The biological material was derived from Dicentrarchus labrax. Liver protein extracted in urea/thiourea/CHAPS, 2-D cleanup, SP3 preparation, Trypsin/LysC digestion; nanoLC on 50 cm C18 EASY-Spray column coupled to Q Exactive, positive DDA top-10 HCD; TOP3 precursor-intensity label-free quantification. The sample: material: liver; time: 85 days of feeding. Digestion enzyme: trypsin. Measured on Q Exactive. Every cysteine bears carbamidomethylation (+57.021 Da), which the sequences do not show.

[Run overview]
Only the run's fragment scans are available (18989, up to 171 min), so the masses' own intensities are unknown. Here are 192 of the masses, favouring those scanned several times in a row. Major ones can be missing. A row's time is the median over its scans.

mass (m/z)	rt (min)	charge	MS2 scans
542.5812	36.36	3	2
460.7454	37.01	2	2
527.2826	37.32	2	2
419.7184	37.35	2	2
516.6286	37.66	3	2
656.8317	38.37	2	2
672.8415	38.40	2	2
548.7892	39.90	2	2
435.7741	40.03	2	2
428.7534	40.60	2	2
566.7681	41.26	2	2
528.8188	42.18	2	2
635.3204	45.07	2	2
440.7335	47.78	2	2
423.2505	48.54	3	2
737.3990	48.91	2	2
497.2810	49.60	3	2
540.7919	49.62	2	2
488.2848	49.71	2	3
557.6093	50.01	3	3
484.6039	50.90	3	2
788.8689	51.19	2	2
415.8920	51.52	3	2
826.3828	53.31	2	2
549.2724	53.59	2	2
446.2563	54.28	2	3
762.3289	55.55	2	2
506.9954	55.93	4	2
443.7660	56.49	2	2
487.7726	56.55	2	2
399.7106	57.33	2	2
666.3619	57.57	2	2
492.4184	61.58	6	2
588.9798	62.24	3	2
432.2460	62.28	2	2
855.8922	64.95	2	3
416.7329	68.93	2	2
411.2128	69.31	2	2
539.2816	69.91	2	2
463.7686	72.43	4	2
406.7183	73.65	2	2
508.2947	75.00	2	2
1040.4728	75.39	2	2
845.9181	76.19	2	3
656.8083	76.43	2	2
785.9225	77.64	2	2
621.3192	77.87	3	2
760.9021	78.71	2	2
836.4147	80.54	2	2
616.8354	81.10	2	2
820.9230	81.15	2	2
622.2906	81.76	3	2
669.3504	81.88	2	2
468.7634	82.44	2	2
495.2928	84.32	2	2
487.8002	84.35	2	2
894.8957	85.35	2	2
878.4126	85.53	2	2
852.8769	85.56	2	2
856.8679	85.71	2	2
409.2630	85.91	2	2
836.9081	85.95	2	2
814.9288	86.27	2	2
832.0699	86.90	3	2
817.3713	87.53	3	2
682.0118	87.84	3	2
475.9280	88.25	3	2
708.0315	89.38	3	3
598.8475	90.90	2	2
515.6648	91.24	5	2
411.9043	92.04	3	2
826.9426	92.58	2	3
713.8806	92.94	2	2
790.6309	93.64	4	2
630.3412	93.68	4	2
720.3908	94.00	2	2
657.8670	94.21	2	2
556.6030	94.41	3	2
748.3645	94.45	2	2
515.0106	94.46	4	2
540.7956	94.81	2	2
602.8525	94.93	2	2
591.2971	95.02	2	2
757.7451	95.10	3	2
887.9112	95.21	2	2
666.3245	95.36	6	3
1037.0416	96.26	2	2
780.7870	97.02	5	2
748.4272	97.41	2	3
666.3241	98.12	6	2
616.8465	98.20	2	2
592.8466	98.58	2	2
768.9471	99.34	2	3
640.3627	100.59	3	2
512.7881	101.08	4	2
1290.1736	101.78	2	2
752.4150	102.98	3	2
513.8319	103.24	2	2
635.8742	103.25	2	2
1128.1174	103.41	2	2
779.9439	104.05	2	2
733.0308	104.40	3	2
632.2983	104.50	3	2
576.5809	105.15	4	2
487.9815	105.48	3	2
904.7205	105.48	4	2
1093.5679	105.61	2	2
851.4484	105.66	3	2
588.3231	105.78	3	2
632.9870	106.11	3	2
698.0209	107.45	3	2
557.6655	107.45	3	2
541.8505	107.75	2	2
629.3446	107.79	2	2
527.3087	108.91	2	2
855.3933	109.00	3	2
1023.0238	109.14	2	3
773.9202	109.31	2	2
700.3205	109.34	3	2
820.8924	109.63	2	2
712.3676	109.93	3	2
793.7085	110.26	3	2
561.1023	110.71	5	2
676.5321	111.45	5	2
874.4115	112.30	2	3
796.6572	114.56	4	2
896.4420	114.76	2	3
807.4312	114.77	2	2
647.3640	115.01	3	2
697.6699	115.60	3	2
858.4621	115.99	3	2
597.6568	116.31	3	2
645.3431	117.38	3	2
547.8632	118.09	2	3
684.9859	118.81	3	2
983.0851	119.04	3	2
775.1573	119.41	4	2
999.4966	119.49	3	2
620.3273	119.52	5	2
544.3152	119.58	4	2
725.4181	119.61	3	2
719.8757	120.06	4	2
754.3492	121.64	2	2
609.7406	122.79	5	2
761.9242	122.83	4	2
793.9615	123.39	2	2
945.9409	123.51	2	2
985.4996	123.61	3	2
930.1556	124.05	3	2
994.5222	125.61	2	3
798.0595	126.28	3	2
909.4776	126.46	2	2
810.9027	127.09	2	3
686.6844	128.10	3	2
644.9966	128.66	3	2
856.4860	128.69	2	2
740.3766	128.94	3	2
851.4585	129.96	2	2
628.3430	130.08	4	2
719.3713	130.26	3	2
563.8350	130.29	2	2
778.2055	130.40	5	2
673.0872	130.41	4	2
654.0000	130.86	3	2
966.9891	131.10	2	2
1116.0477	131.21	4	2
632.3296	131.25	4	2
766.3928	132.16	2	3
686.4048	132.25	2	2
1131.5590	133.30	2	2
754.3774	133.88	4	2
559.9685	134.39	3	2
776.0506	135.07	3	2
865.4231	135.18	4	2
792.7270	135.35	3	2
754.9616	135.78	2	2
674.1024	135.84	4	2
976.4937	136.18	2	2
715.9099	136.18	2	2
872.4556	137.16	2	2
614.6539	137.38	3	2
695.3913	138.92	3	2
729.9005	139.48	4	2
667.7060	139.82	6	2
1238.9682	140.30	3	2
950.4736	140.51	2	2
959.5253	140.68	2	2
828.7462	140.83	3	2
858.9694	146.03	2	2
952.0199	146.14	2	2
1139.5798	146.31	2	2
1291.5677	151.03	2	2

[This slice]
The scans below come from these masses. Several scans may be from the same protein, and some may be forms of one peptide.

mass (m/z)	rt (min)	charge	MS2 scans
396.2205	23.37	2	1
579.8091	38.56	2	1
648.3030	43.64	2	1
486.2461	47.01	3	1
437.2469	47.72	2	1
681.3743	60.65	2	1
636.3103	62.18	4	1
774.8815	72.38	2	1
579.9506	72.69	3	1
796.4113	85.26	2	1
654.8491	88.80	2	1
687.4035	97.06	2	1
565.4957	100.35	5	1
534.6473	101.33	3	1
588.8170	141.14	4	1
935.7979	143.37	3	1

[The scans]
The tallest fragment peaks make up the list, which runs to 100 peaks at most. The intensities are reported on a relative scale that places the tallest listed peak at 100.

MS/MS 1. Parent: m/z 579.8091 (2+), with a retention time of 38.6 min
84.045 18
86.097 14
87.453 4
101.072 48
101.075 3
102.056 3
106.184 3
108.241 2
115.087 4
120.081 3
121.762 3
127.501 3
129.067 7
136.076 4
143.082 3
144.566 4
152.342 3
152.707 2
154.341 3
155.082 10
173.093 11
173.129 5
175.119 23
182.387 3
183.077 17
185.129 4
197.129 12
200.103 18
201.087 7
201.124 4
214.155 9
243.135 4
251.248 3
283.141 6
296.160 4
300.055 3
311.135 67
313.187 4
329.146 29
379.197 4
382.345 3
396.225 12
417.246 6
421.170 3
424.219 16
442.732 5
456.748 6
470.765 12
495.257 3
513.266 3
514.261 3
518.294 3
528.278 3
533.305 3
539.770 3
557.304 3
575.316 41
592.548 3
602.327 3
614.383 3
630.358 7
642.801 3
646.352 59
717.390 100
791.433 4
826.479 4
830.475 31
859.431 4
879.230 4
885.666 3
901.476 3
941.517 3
Plausible peptides:
#1 EAQIAAGTLER - secure, 99%
Explained peaks: 84.045 [immonium E-H2O], 86.097 [immonium L/I], 101.072 [immonium Q], 102.056 [a1], 115.087 [internal AA-CO], 129.067 [internal AG], 143.082 [internal AA], 173.093 [a2], 175.119 [y1], 183.077 [b2-H2O], 185.129 [internal IA], 200.103 [internal AQ], 201.087 [b2], 243.135 [internal LE], 311.135 [b3-H2O], 313.187 [internal AQI], 329.146 [b3], 417.246 [y3], 424.219 [b4-H2O], 470.765 [y9-H2O++], 495.257 [b5-H2O], 513.266 [b5], 518.294 [y4], 557.304 [y5-H2O], 575.316 [y5], 646.352 [y6], 717.390 [y7], 830.475 [y8]

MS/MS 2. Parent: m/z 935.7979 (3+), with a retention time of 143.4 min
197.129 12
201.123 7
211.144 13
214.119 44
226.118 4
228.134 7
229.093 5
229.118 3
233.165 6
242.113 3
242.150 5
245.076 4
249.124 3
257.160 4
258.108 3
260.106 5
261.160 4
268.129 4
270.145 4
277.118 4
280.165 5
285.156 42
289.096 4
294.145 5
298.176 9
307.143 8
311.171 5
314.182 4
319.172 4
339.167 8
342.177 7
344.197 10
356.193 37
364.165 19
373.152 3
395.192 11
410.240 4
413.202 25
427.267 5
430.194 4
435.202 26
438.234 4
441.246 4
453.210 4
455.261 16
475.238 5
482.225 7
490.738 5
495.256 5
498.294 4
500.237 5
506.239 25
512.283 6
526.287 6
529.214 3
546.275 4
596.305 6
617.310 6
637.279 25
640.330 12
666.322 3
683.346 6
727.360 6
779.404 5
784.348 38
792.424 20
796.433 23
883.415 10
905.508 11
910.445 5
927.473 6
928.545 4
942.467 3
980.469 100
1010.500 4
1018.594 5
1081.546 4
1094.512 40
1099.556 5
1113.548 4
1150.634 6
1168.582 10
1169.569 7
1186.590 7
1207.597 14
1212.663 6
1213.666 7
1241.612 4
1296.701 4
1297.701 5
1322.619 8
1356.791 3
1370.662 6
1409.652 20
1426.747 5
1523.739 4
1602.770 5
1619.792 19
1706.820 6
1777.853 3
Plausible peptides:
#1 NVAAVGGNIMTASPISDLNPVFMAAGCK - secure, 99%
Explained peaks: 197.129 [internal PV], 201.123 [internal IS], 211.144 [internal PI], 214.119 [b2], 228.134 [internal NI], 229.093 [internal GGN], 229.118 [internal DL], 242.150 [internal VAA], 257.160 [a3], 268.129 [b3-NH3], 280.165 [internal SPI-H2O], 285.156 [b3], 289.096 [internal AGC], 298.176 [internal SPI], 307.143 [y2], 311.171 [internal NPV], 339.167 [b4-NH3], 342.177 [internal GGNI], 344.197 [internal PVF], 356.193 [b4], 364.165 [y3], 413.202 [internal PISD], 427.267 [a5], 430.194 [internal SDLN], 435.202 [y4], 438.234 [b5-NH3], 455.261 [b5], 475.238 [internal PVFM], 482.225 [y9-NH3++], 490.738 [y9++], 495.256 [b6-NH3], 506.239 [y5], 512.283 [b6], 526.287 [internal PISDL], 546.275 [internal PVFMA], 617.310 [internal PVFMAA], 637.279 [y6], 640.330 [internal PISDLN], 666.322 [b8-NH3], 683.346 [b8], 779.404 [b9-NH3], 784.348 [y7], 796.433 [b9], 883.415 [y8], 910.445 [b10-NH3], 927.473 [b10], 980.469 [y9], 1010.500 [b11-H2O], 1081.546 [b12-H2O], 1094.512 [y10], 1099.556 [b12], 1168.582 [b13-H2O], 1169.569 [b13-NH3], 1186.590 [b13], 1207.597 [y11], 1322.619 [y12], 1409.652 [y13], 1602.770 [y15-NH3], 1619.792 [y15], 1706.820 [y16], 1777.853 [y17]
Probably mixed in: LAMQEFMILPVGASSFK (2+, m/z 934.99): 596.305 [y6], 792.424 [y8], 905.508 [y9], 1018.594 [y10], 1296.701 [y12]

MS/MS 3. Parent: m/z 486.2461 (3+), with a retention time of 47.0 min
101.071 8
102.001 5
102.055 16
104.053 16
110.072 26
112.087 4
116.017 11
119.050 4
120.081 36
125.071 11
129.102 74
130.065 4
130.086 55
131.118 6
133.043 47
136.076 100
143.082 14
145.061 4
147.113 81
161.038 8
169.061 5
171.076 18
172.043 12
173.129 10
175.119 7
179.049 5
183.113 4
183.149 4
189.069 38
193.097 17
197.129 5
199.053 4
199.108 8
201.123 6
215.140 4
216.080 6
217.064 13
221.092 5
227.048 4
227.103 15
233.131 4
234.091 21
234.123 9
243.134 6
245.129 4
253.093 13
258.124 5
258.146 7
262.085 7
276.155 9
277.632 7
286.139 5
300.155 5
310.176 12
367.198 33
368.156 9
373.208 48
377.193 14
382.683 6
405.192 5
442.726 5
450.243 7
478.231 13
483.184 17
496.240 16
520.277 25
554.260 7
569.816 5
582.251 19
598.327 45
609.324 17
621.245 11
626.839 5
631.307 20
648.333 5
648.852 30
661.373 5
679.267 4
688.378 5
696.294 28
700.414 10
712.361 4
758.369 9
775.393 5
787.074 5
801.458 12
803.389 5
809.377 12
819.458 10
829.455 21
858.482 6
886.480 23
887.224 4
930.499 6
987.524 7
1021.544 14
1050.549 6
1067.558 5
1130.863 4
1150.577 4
Plausible peptides:
#1 CTGYRPILEGYK - secure, 99%
Explained peaks: 102.055 [immonium E], 112.087 [immonium R-NH3], 129.102 [y1-H2O], 130.086 [y1-NH3], 133.043 [a1], 136.076 [immonium Y], 147.113 [y1], 234.091 [a2], 262.085 [b2], 300.155 [internal LEG], 310.176 [y2], 367.198 [y3], 377.193 [internal GYR], 478.231 [y4-H2O], 496.240 [y4], 569.816 [y9++], 598.327 [y10++], 609.324 [y5], 621.245 [b5-NH3], 648.852 [y11++], 819.458 [y7]

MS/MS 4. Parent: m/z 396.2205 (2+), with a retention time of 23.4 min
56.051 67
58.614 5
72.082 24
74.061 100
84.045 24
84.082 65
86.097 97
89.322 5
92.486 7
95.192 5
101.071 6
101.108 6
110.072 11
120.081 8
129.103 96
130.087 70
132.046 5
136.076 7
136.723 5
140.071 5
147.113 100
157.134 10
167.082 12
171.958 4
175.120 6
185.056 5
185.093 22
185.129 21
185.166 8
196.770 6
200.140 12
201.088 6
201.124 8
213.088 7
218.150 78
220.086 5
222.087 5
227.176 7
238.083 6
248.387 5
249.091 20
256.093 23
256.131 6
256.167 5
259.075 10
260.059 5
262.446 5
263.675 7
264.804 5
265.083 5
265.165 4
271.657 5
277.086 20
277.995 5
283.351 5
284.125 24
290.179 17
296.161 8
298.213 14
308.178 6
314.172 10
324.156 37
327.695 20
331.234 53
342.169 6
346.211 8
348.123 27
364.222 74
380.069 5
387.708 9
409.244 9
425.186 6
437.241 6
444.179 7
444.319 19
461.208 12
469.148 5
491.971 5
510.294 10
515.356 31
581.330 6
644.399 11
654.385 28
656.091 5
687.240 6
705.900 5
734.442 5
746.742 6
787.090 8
Plausible peptides:
#1 M(ox)EAIIAK - secure, 99%
Explained peaks: 84.045 [immonium E-H2O], 84.082 [immonium K-NH3], 86.097 [immonium L/I], 101.108 [immonium K], 129.103 [y1-H2O], 130.087 [y1-NH3], 147.113 [y1], 200.140 [y2-H2O], 201.124 [y2-NH3], 213.088 [b2-CH4SO], 218.150 [y2], 249.091 [a2], 259.075 [b2-H2O], 277.086 [b2], 284.125 [b3-CH4SO], 296.161 [internal EAI-H2O], 298.213 [internal AII], 314.172 [internal EAI], 331.234 [y3], 348.123 [b3], 364.222 [parent-CH4SO++], 387.708 [parent-NH3++], 444.319 [y4], 461.208 [b4], 510.294 [b5-CH4SO], 515.356 [y5], 581.330 [b6-CH4SO], 644.399 [y6]

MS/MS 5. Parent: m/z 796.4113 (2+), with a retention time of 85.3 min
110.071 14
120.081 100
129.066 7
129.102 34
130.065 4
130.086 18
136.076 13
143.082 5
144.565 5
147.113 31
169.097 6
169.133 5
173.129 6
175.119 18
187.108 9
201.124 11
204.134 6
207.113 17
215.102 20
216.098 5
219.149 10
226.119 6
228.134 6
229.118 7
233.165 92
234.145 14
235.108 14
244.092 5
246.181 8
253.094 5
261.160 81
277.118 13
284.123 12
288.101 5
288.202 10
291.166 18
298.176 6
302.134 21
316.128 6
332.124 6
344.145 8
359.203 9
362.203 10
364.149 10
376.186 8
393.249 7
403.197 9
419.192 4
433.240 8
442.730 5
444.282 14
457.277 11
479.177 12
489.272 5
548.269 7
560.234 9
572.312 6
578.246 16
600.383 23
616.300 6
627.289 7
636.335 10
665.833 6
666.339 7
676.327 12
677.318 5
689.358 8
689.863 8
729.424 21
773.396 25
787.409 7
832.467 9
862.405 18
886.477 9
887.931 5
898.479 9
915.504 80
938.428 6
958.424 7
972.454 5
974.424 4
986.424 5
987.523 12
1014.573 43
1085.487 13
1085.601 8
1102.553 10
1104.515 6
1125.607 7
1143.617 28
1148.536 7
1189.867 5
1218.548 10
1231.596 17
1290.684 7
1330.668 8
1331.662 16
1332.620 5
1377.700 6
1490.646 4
Plausible peptides:
#1 VDSFEVWERPLSK - secure, 99%
Explained peaks: 120.081 [immonium F], 129.102 [y1-H2O], 130.086 [y1-NH3], 147.113 [y1], 187.108 [a2], 215.102 [b2], 234.145 [y2], 284.123 [b3-H2O], 298.176 [internal PLS], 302.134 [b3], 364.149 [internal SFE], 376.186 [internal FEV], 444.282 [y4], 479.177 [internal DSFE], 560.234 [b5-H2O], 572.312 [y9++], 578.246 [b5], 600.383 [y5], 677.318 [b6], 689.358 [y11++], 689.863 [y11++ iso1], 729.424 [y6], 787.409 [parent-H2O++], 898.479 [y7-NH3], 915.504 [y7], 974.424 [b8-H2O], 1014.573 [y8], 1125.607 [y9-H2O], 1143.617 [y9], 1148.536 [b9], 1290.684 [y10]

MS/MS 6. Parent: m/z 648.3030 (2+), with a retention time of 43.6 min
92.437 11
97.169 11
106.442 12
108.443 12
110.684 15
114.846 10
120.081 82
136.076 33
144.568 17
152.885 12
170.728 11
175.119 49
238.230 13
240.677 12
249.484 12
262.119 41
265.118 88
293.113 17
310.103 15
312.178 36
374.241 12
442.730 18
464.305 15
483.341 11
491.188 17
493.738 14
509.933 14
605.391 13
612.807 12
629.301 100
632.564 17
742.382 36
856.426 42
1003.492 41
Plausible peptides:
#1 EYFNISTEHR - secure, 99%
Explained peaks: 120.081 [immonium F], 136.076 [immonium Y], 175.119 [y1], 262.119 [internal FN], 265.118 [a2], 293.113 [b2], 312.178 [y2], 493.738 [y8-NH3++], 629.301 [y5], 742.382 [y6], 856.426 [y7], 1003.492 [y8]

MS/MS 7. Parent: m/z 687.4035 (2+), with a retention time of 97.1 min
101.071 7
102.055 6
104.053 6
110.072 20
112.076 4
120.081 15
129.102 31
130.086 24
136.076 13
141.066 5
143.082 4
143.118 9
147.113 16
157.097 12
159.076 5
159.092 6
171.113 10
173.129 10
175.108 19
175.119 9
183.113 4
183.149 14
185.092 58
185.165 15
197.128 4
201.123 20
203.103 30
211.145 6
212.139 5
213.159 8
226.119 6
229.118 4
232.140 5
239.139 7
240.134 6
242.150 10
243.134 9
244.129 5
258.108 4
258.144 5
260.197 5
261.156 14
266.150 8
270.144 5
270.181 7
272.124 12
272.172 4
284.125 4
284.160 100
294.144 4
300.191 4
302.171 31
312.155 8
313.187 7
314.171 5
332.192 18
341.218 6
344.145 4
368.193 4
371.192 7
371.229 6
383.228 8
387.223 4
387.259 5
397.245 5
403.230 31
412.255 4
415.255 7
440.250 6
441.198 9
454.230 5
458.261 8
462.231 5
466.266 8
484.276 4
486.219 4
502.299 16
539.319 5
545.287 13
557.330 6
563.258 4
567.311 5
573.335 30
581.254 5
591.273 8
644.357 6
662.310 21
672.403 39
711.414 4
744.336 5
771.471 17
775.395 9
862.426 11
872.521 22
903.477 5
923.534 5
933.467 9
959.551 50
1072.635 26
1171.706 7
Plausible peptides:
#1 TTVLSTVVAVAANK - secure, 99%
Explained peaks: 129.102 [y1-H2O], 130.086 [y1-NH3], 143.082 [internal AA], 143.118 [internal VA-CO], 147.113 [y1], 171.113 [internal VA], 173.129 [internal TV-CO], 175.108 [a2], 183.113 [internal TV-H2O], 185.092 [b2-H2O], 185.165 [internal VL-CO], 201.123 [internal TV], 203.103 [b2], 213.159 [internal VL], 242.150 [internal AVA], 244.129 [y2-NH3], 261.156 [y2], 270.181 [internal VVA], 284.160 [b3-H2O], 300.191 [internal VLS], 302.171 [b3], 313.187 [internal AVAA], 332.192 [y3], 341.218 [internal VAVA], 371.229 [internal TVVA], 387.223 [internal STVV], 387.259 [a4], 397.245 [b4-H2O], 403.230 [y4], 415.255 [b4], 484.276 [b5-H2O], 502.299 [y5], 573.335 [y6], 672.403 [y7], 771.471 [y8], 959.551 [y10], 1072.635 [y11], 1171.706 [y12]

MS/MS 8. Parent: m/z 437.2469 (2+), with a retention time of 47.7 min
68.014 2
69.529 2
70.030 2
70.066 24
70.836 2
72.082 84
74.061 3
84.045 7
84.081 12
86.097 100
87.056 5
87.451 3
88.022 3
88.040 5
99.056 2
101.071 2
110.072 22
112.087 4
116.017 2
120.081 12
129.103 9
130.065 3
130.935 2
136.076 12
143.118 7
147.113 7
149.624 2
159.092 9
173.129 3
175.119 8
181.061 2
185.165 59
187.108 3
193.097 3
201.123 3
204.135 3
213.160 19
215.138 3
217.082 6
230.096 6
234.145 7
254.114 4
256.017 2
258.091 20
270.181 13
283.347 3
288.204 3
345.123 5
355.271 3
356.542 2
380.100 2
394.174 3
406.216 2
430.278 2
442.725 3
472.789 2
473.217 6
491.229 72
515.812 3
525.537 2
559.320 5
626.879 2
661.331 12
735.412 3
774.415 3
Plausible peptides:
#1 VLGIPCSK - secure, 99%
Explained peaks: 70.066 [immonium P], 72.082 [immonium V], 84.081 [immonium K-NH3], 86.097 [immonium L/I], 129.103 [y1-H2O], 147.113 [y1], 185.165 [a2], 213.160 [b2], 230.096 [internal PC-CO], 234.145 [y2], 258.091 [internal PC], 270.181 [b3], 345.123 [internal PCS], 394.174 [y3], 473.217 [y4-H2O], 491.229 [y4], 661.331 [y6], 774.415 [y7]

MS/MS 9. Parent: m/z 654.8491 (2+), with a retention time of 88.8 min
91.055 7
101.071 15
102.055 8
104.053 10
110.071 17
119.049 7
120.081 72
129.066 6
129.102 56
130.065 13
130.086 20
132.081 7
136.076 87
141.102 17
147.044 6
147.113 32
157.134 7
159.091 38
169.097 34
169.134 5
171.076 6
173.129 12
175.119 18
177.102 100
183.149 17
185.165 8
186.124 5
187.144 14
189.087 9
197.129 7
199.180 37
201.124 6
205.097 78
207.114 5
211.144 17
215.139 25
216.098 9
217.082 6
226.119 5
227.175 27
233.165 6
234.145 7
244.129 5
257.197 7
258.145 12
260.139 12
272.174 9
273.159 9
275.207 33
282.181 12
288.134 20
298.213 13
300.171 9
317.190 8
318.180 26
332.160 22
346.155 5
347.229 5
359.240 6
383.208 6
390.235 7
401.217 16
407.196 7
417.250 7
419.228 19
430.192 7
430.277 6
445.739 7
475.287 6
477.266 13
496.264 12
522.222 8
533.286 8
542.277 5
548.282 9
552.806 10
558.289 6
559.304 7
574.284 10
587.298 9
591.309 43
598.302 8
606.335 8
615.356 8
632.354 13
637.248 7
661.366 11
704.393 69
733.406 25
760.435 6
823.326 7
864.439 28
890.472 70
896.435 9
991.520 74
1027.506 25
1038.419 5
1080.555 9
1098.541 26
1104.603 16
Plausible peptides:
#1 GFLTWLNSDKK - secure, 99%
Explained peaks: 120.081 [immonium F], 129.102 [y1-H2O], 130.086 [y1-NH3], 147.113 [y1], 159.091 [immonium W], 177.102 [a2], 187.144 [internal LT-CO], 197.129 [internal LT-H2O], 205.097 [b2], 215.139 [internal LT], 244.129 [internal DK], 257.197 [y2-H2O], 260.139 [internal TW-CO], 275.207 [y2], 288.134 [internal TW], 300.171 [b3-H2O], 318.180 [b3], 390.235 [y3], 401.217 [b4-H2O], 419.228 [b4], 430.192 [internal LNSD], 445.739 [y7++], 477.266 [y4], 496.264 [y8++], 548.282 [internal FLTW], 552.806 [y9++], 574.284 [y5-NH3], 587.298 [b5-H2O], 591.309 [y5], 704.393 [y6], 890.472 [y7], 991.520 [y8], 1104.603 [y9]

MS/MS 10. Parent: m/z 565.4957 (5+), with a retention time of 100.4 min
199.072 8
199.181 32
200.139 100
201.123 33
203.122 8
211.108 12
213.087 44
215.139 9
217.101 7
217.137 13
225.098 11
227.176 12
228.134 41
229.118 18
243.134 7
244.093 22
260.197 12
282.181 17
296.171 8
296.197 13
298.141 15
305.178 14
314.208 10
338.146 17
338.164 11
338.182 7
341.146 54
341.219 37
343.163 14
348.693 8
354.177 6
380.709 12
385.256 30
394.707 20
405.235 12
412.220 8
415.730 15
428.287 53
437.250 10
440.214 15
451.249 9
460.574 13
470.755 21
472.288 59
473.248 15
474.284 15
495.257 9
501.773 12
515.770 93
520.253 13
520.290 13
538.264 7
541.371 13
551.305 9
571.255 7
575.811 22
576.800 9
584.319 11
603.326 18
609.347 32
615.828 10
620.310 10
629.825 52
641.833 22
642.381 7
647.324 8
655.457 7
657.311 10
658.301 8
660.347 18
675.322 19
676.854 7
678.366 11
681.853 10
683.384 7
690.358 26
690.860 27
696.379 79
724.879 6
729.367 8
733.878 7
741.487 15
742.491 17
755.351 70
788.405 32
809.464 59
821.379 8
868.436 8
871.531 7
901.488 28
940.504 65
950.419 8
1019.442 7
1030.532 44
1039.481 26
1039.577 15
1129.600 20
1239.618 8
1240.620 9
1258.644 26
Plausible peptides:
#1 AEHLSHLLEVEVSPDQVMLSHSPLR - secure, 99%
Explained peaks: 199.181 [internal LL-CO], 201.123 [internal LS], 211.108 [internal EV-H2O], 213.087 [internal PD], 215.139 [internal LE-CO], 225.098 [internal SH], 227.176 [internal LL], 228.134 [y4-NH3++], 229.118 [internal EV], 243.134 [internal LE], 244.093 [internal DQ], 296.171 [y5-H2O++], 305.178 [y5++], 338.146 [b3], 338.164 [b6++], 338.182 [internal HLS], 341.146 [internal PDQ], 343.163 [internal DQV], 348.693 [y6++], 385.256 [y3], 394.707 [b7++], 405.235 [y7++], 440.214 [internal PDQV], 451.249 [b8++], 460.574 [y12+++], 470.755 [y8++], 472.288 [y4], 515.770 [b9++], 520.253 [b5-H2O], 520.290 [y9++], 538.264 [b5], 571.255 [internal PDQVM], 575.811 [y10-NH3++], 584.319 [y10++], 609.347 [y5], 629.825 [b11++], 641.833 [y11++], 647.324 [a6], 657.311 [b6-H2O], 675.322 [b6], 678.366 [y6-H2O], 690.358 [y12++], 690.860 [y12++ iso1], 696.379 [y6], 733.878 [y13++], 788.405 [b7], 809.464 [y7], 901.488 [b8], 940.504 [y8], 1030.532 [b9], 1039.577 [y9], 1129.600 [b10], 1258.644 [b11]
Probably mixed in: NLLLSIGNLPHEMNK (3+, m/z 564.98): 341.219 [b3], 658.301 [y5], 755.351 [y6], 868.436 [y7], 1239.618 [y11]

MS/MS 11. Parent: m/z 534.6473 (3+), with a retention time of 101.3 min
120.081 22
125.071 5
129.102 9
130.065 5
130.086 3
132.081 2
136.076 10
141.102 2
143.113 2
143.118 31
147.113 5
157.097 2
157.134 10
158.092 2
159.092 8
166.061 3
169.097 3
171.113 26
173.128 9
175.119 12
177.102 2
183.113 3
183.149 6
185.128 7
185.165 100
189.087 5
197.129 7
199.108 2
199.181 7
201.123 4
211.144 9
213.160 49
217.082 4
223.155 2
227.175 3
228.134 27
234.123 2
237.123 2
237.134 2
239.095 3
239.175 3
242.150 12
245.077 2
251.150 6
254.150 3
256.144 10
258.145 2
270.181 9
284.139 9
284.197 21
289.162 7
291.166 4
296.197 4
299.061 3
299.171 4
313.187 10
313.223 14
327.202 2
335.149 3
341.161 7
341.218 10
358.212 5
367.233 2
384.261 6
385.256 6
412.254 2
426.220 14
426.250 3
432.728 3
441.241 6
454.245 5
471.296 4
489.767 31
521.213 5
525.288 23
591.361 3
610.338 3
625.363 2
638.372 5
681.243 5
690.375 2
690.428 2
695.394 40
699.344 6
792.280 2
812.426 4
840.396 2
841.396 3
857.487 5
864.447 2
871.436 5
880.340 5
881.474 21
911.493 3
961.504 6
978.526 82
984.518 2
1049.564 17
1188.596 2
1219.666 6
Plausible peptides:
#1 VIAVGLAPWGLVHNR - secure, 99%
Explained peaks: 129.102 [internal VG-CO], 141.102 [internal AP-CO], 143.118 [internal AV-CO], 157.097 [internal VG], 157.134 [internal IA-CO], 158.092 [y1-NH3], 159.092 [immonium W], 169.097 [internal AP], 171.113 [internal AV], 175.119 [y1], 185.128 [internal IA], 185.165 [a2], 213.160 [b2], 228.134 [internal AVG], 237.134 [internal VH], 242.150 [internal GLA], 256.144 [internal PW-CO], 270.181 [internal VGL], 284.139 [internal PW], 284.197 [b3], 289.162 [y2], 341.161 [internal PWG], 341.218 [internal IAVG], 426.220 [y3], 432.728 [y7-NH3++], 441.241 [y7++], 454.245 [internal PWGL], 489.767 [y8++], 525.288 [y4], 610.338 [y11++], 638.372 [y5], 690.375 [internal PWGLVH], 695.394 [y6], 864.447 [y7-NH3], 881.474 [y7], 961.504 [y8-NH3], 978.526 [y8], 1049.564 [y9], 1219.666 [y11]

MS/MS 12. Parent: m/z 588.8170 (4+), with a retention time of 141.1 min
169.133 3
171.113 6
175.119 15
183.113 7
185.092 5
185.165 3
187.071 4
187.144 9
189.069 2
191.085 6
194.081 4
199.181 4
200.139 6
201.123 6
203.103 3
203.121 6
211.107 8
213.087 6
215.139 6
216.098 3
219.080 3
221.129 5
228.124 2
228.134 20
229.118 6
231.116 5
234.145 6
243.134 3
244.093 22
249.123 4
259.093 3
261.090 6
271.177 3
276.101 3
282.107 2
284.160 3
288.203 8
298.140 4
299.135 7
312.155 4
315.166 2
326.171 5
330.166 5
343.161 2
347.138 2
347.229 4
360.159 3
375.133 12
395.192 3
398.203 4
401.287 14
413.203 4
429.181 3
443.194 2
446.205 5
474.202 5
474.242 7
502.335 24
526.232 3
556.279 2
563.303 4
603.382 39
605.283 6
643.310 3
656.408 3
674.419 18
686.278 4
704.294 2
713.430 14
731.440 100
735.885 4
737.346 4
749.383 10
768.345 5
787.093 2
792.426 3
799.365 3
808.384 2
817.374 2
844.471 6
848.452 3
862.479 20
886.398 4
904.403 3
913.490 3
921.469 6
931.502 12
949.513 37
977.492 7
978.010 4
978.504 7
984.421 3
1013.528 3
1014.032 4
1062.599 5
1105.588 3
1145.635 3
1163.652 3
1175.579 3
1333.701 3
Plausible peptides: not identified

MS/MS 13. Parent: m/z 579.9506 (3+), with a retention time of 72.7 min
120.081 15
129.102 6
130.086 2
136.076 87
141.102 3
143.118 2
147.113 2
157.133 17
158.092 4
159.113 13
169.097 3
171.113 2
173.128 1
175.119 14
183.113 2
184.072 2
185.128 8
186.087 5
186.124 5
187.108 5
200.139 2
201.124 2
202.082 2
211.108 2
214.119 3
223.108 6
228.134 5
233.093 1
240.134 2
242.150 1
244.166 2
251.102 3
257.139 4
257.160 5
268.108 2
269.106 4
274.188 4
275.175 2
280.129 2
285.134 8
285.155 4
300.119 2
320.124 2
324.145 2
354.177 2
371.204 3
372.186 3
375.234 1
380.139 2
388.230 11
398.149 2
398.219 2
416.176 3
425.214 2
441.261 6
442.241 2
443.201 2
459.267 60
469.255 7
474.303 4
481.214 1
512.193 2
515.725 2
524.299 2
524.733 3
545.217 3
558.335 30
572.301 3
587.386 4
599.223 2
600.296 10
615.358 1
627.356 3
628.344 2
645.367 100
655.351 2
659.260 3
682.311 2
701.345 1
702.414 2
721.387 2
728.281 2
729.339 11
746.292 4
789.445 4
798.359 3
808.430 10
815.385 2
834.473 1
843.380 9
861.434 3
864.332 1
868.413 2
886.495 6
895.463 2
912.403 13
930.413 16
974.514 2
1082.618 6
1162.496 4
Plausible peptides:
#1 ALFHMENSYSVANVR - secure, 99%
Explained peaks: 120.081 [immonium F], 136.076 [immonium Y], 143.118 [internal VA-CO], 157.133 [a2], 158.092 [y1-NH3], 159.113 [internal SV-CO], 169.097 [internal SV-H2O], 171.113 [internal VA], 175.119 [y1], 184.072 [internal NS-H2O], 185.128 [b2], 186.087 [internal AN], 186.124 [internal NV-CO], 187.108 [internal SV], 202.082 [internal NS], 214.119 [internal NV], 223.108 [internal SY-CO], 233.093 [internal SY-H2O], 251.102 [internal SY], 257.139 [internal FH-CO], 257.160 [y2-NH3], 269.106 [internal HM], 274.188 [y2], 285.134 [internal FH], 285.155 [internal VAN], 371.204 [y3-NH3], 372.186 [internal SVAN], 380.139 [internal HME-H2O], 388.230 [y3], 398.149 [internal HME], 398.219 [internal LFH], 416.176 [internal FHM], 441.261 [a4], 442.241 [y4-NH3], 459.267 [y4], 469.255 [b4], 512.193 [internal HMEN], 545.217 [internal FHME], 558.335 [y5], 572.301 [a5], 600.296 [b5], 627.356 [y6-H2O], 628.344 [y6-NH3], 645.367 [y6], 701.345 [a6], 729.339 [b6], 808.430 [y7], 815.385 [a7], 843.380 [b7], 895.463 [y8], 912.403 [b8-H2O], 930.413 [b8], 1162.496 [b10-H2O]

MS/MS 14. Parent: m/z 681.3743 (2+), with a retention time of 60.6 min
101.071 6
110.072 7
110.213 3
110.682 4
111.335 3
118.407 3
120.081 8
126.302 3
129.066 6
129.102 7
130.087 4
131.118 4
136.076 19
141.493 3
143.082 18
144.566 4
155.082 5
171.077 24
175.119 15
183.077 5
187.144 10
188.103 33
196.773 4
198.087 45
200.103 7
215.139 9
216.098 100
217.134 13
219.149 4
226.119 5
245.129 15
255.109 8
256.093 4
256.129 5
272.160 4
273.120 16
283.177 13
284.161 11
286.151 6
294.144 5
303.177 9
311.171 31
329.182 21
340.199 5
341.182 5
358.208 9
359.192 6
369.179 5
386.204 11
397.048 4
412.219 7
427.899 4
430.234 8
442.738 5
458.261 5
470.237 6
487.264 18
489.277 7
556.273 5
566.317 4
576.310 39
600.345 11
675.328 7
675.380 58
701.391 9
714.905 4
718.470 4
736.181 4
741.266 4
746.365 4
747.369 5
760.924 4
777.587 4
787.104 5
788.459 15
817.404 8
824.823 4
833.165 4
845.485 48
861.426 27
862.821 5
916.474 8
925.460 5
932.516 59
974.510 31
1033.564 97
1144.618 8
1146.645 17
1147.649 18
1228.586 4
Plausible peptides:
#1 NTITSGIVSSVQR - secure, 99%
Explained peaks: 101.071 [immonium Q], 175.119 [y1], 187.144 [internal TI-CO], 188.103 [a2], 198.087 [b2-H2O], 215.139 [internal TI], 216.098 [b2], 286.151 [y2-NH3], 303.177 [y2], 311.171 [b3-H2O], 329.182 [b3], 359.192 [internal ITSG], 412.219 [b4-H2O], 430.234 [b4], 489.277 [y4], 556.273 [b6-H2O], 576.310 [y5], 675.380 [y6], 788.459 [y7], 845.485 [y8], 932.516 [y9], 1033.564 [y10], 1146.645 [y11], 1147.649 [y11 iso1]
Probably mixed in: NTGIICTIGPASR (2+, m/z 680.36): 273.120 [b3], 386.204 [b4], 487.264 [y5], 600.345 [y6], 701.391 [y7], 861.426 [y8], 974.510 [y9], 1144.618 [y11]

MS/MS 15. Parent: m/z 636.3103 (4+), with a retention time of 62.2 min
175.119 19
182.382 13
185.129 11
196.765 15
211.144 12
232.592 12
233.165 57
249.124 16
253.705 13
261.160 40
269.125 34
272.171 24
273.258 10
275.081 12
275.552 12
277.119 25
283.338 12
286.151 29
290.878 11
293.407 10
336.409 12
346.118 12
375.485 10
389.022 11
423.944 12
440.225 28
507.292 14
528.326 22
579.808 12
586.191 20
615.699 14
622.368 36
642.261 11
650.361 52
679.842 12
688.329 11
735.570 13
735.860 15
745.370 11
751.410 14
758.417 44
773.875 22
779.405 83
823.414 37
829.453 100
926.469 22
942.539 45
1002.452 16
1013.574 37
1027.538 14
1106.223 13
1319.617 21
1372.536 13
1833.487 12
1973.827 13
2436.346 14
Plausible peptides:
#1 ERPGPIEFEECNAAIATEGAKPR - probable, 90%
Explained peaks: 175.119 [y1], 185.129 [internal AI], 211.144 [internal PI], 249.124 [internal EF-CO], 269.125 [b2-NH3], 272.171 [y2], 275.081 [internal CN], 277.119 [internal EF], 286.151 [b2], 346.118 [internal CNA], 440.225 [b4], 507.292 [y10++], 528.326 [y5], 622.368 [a6], 650.361 [b6], 679.842 [y13++], 735.860 [y14-NH3++], 751.410 [a7], 758.417 [y7], 779.405 [b7], 829.453 [y8], 926.469 [b8], 942.539 [y9], 1013.574 [y10]

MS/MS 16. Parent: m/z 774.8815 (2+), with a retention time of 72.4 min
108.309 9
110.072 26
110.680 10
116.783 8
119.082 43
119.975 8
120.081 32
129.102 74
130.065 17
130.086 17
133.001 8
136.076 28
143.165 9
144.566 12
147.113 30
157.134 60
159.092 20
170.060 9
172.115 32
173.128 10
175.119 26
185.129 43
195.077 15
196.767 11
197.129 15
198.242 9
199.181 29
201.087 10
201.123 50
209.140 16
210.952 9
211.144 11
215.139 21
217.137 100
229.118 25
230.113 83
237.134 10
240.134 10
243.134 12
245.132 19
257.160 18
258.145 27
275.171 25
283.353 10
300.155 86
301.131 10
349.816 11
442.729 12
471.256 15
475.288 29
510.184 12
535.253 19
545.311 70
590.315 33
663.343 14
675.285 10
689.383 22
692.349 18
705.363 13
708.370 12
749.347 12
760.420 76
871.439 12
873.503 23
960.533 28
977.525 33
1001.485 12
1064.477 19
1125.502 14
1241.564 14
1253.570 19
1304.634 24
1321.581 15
Plausible peptides:
#1 MLDNDSIAVDSIQK - secure, 99%
Explained peaks: 129.102 [y1-H2O], 130.086 [y1-NH3], 147.113 [y1], 217.137 [a2], 245.132 [b2], 257.160 [y2-H2O], 258.145 [y2-NH3], 275.171 [y2], 475.288 [y4], 590.315 [y5], 689.383 [y6], 760.420 [y7], 873.503 [y8], 960.533 [y9], 1304.634 [y12]

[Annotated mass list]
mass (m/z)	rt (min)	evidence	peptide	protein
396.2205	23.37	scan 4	M(ox)EAIIAK	ezra
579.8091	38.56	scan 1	EAQIAAGTLER	NADH dehydrogenase [ubiquinone] 1 beta subcomplex subunit 4 (A0A8P4GJ16)
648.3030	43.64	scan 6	EYFNISTEHR	NADH dehydrogenase [ubiquinone] 1 beta subcomplex subunit 4 (A0A8P4GJ16)
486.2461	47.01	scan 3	CTGYRPILEGYK	Xanthine dehydrogenase/oxidase (A0A8C4EW54)
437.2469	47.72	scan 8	VLGIPCSK	Xanthine dehydrogenase/oxidase (A0A8C4EW54)
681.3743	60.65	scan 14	NTITSGIVSSVQR	Serine protease HTRA2, mitochondrial (A0A8C4H3S8)
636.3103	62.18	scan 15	ERPGPIEFEECNAAIATEGAKPR	fcho2
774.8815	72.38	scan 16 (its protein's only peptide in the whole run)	MLDNDSIAVDSIQK	cnot3a (rests on one peptide)
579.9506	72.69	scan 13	ALFHMENSYSVANVR	Xanthine dehydrogenase/oxidase (A0A8C4EW54)
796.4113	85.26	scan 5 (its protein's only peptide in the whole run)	VDSFEVWERPLSK	gla (rests on one peptide)
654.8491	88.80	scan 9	GFLTWLNSDKK	ezra
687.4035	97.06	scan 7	TTVLSTVVAVAANK	Xanthine dehydrogenase/oxidase (A0A8C4EW54)
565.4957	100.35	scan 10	AEHLSHLLEVEVSPDQVMLSHSPLR	hdhd5
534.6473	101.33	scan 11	VIAVGLAPWGLVHNR	trpm4a
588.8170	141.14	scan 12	unlabelled	-
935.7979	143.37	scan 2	NVAAVGGNIMTASPISDLNPVFMAAGCK	Xanthine dehydrogenase/oxidase (A0A8C4EW54)

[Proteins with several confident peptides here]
- Scans 1 and 6: 2 peptides of NADH dehydrogenase [ubiquinone] 1 beta subcomplex subunit 4 (A0A8P4GJ16). These scans cover residues 61-70 and 152-162 of its 168 residues.
- Scans 2, 3, 7, 8 and 13: 5 peptides of Xanthine dehydrogenase/oxidase (A0A8C4EW54). These scans cover residues 127-138, 328-355, 789-802, 865-879 and 1037-1044 of its 1313 residues.
- Scans 4 and 9: 2 peptides of Ezrin a (ezra, A0A8C4NRF9). These scans cover residues 79-89 and 419-425 of its 614 residues.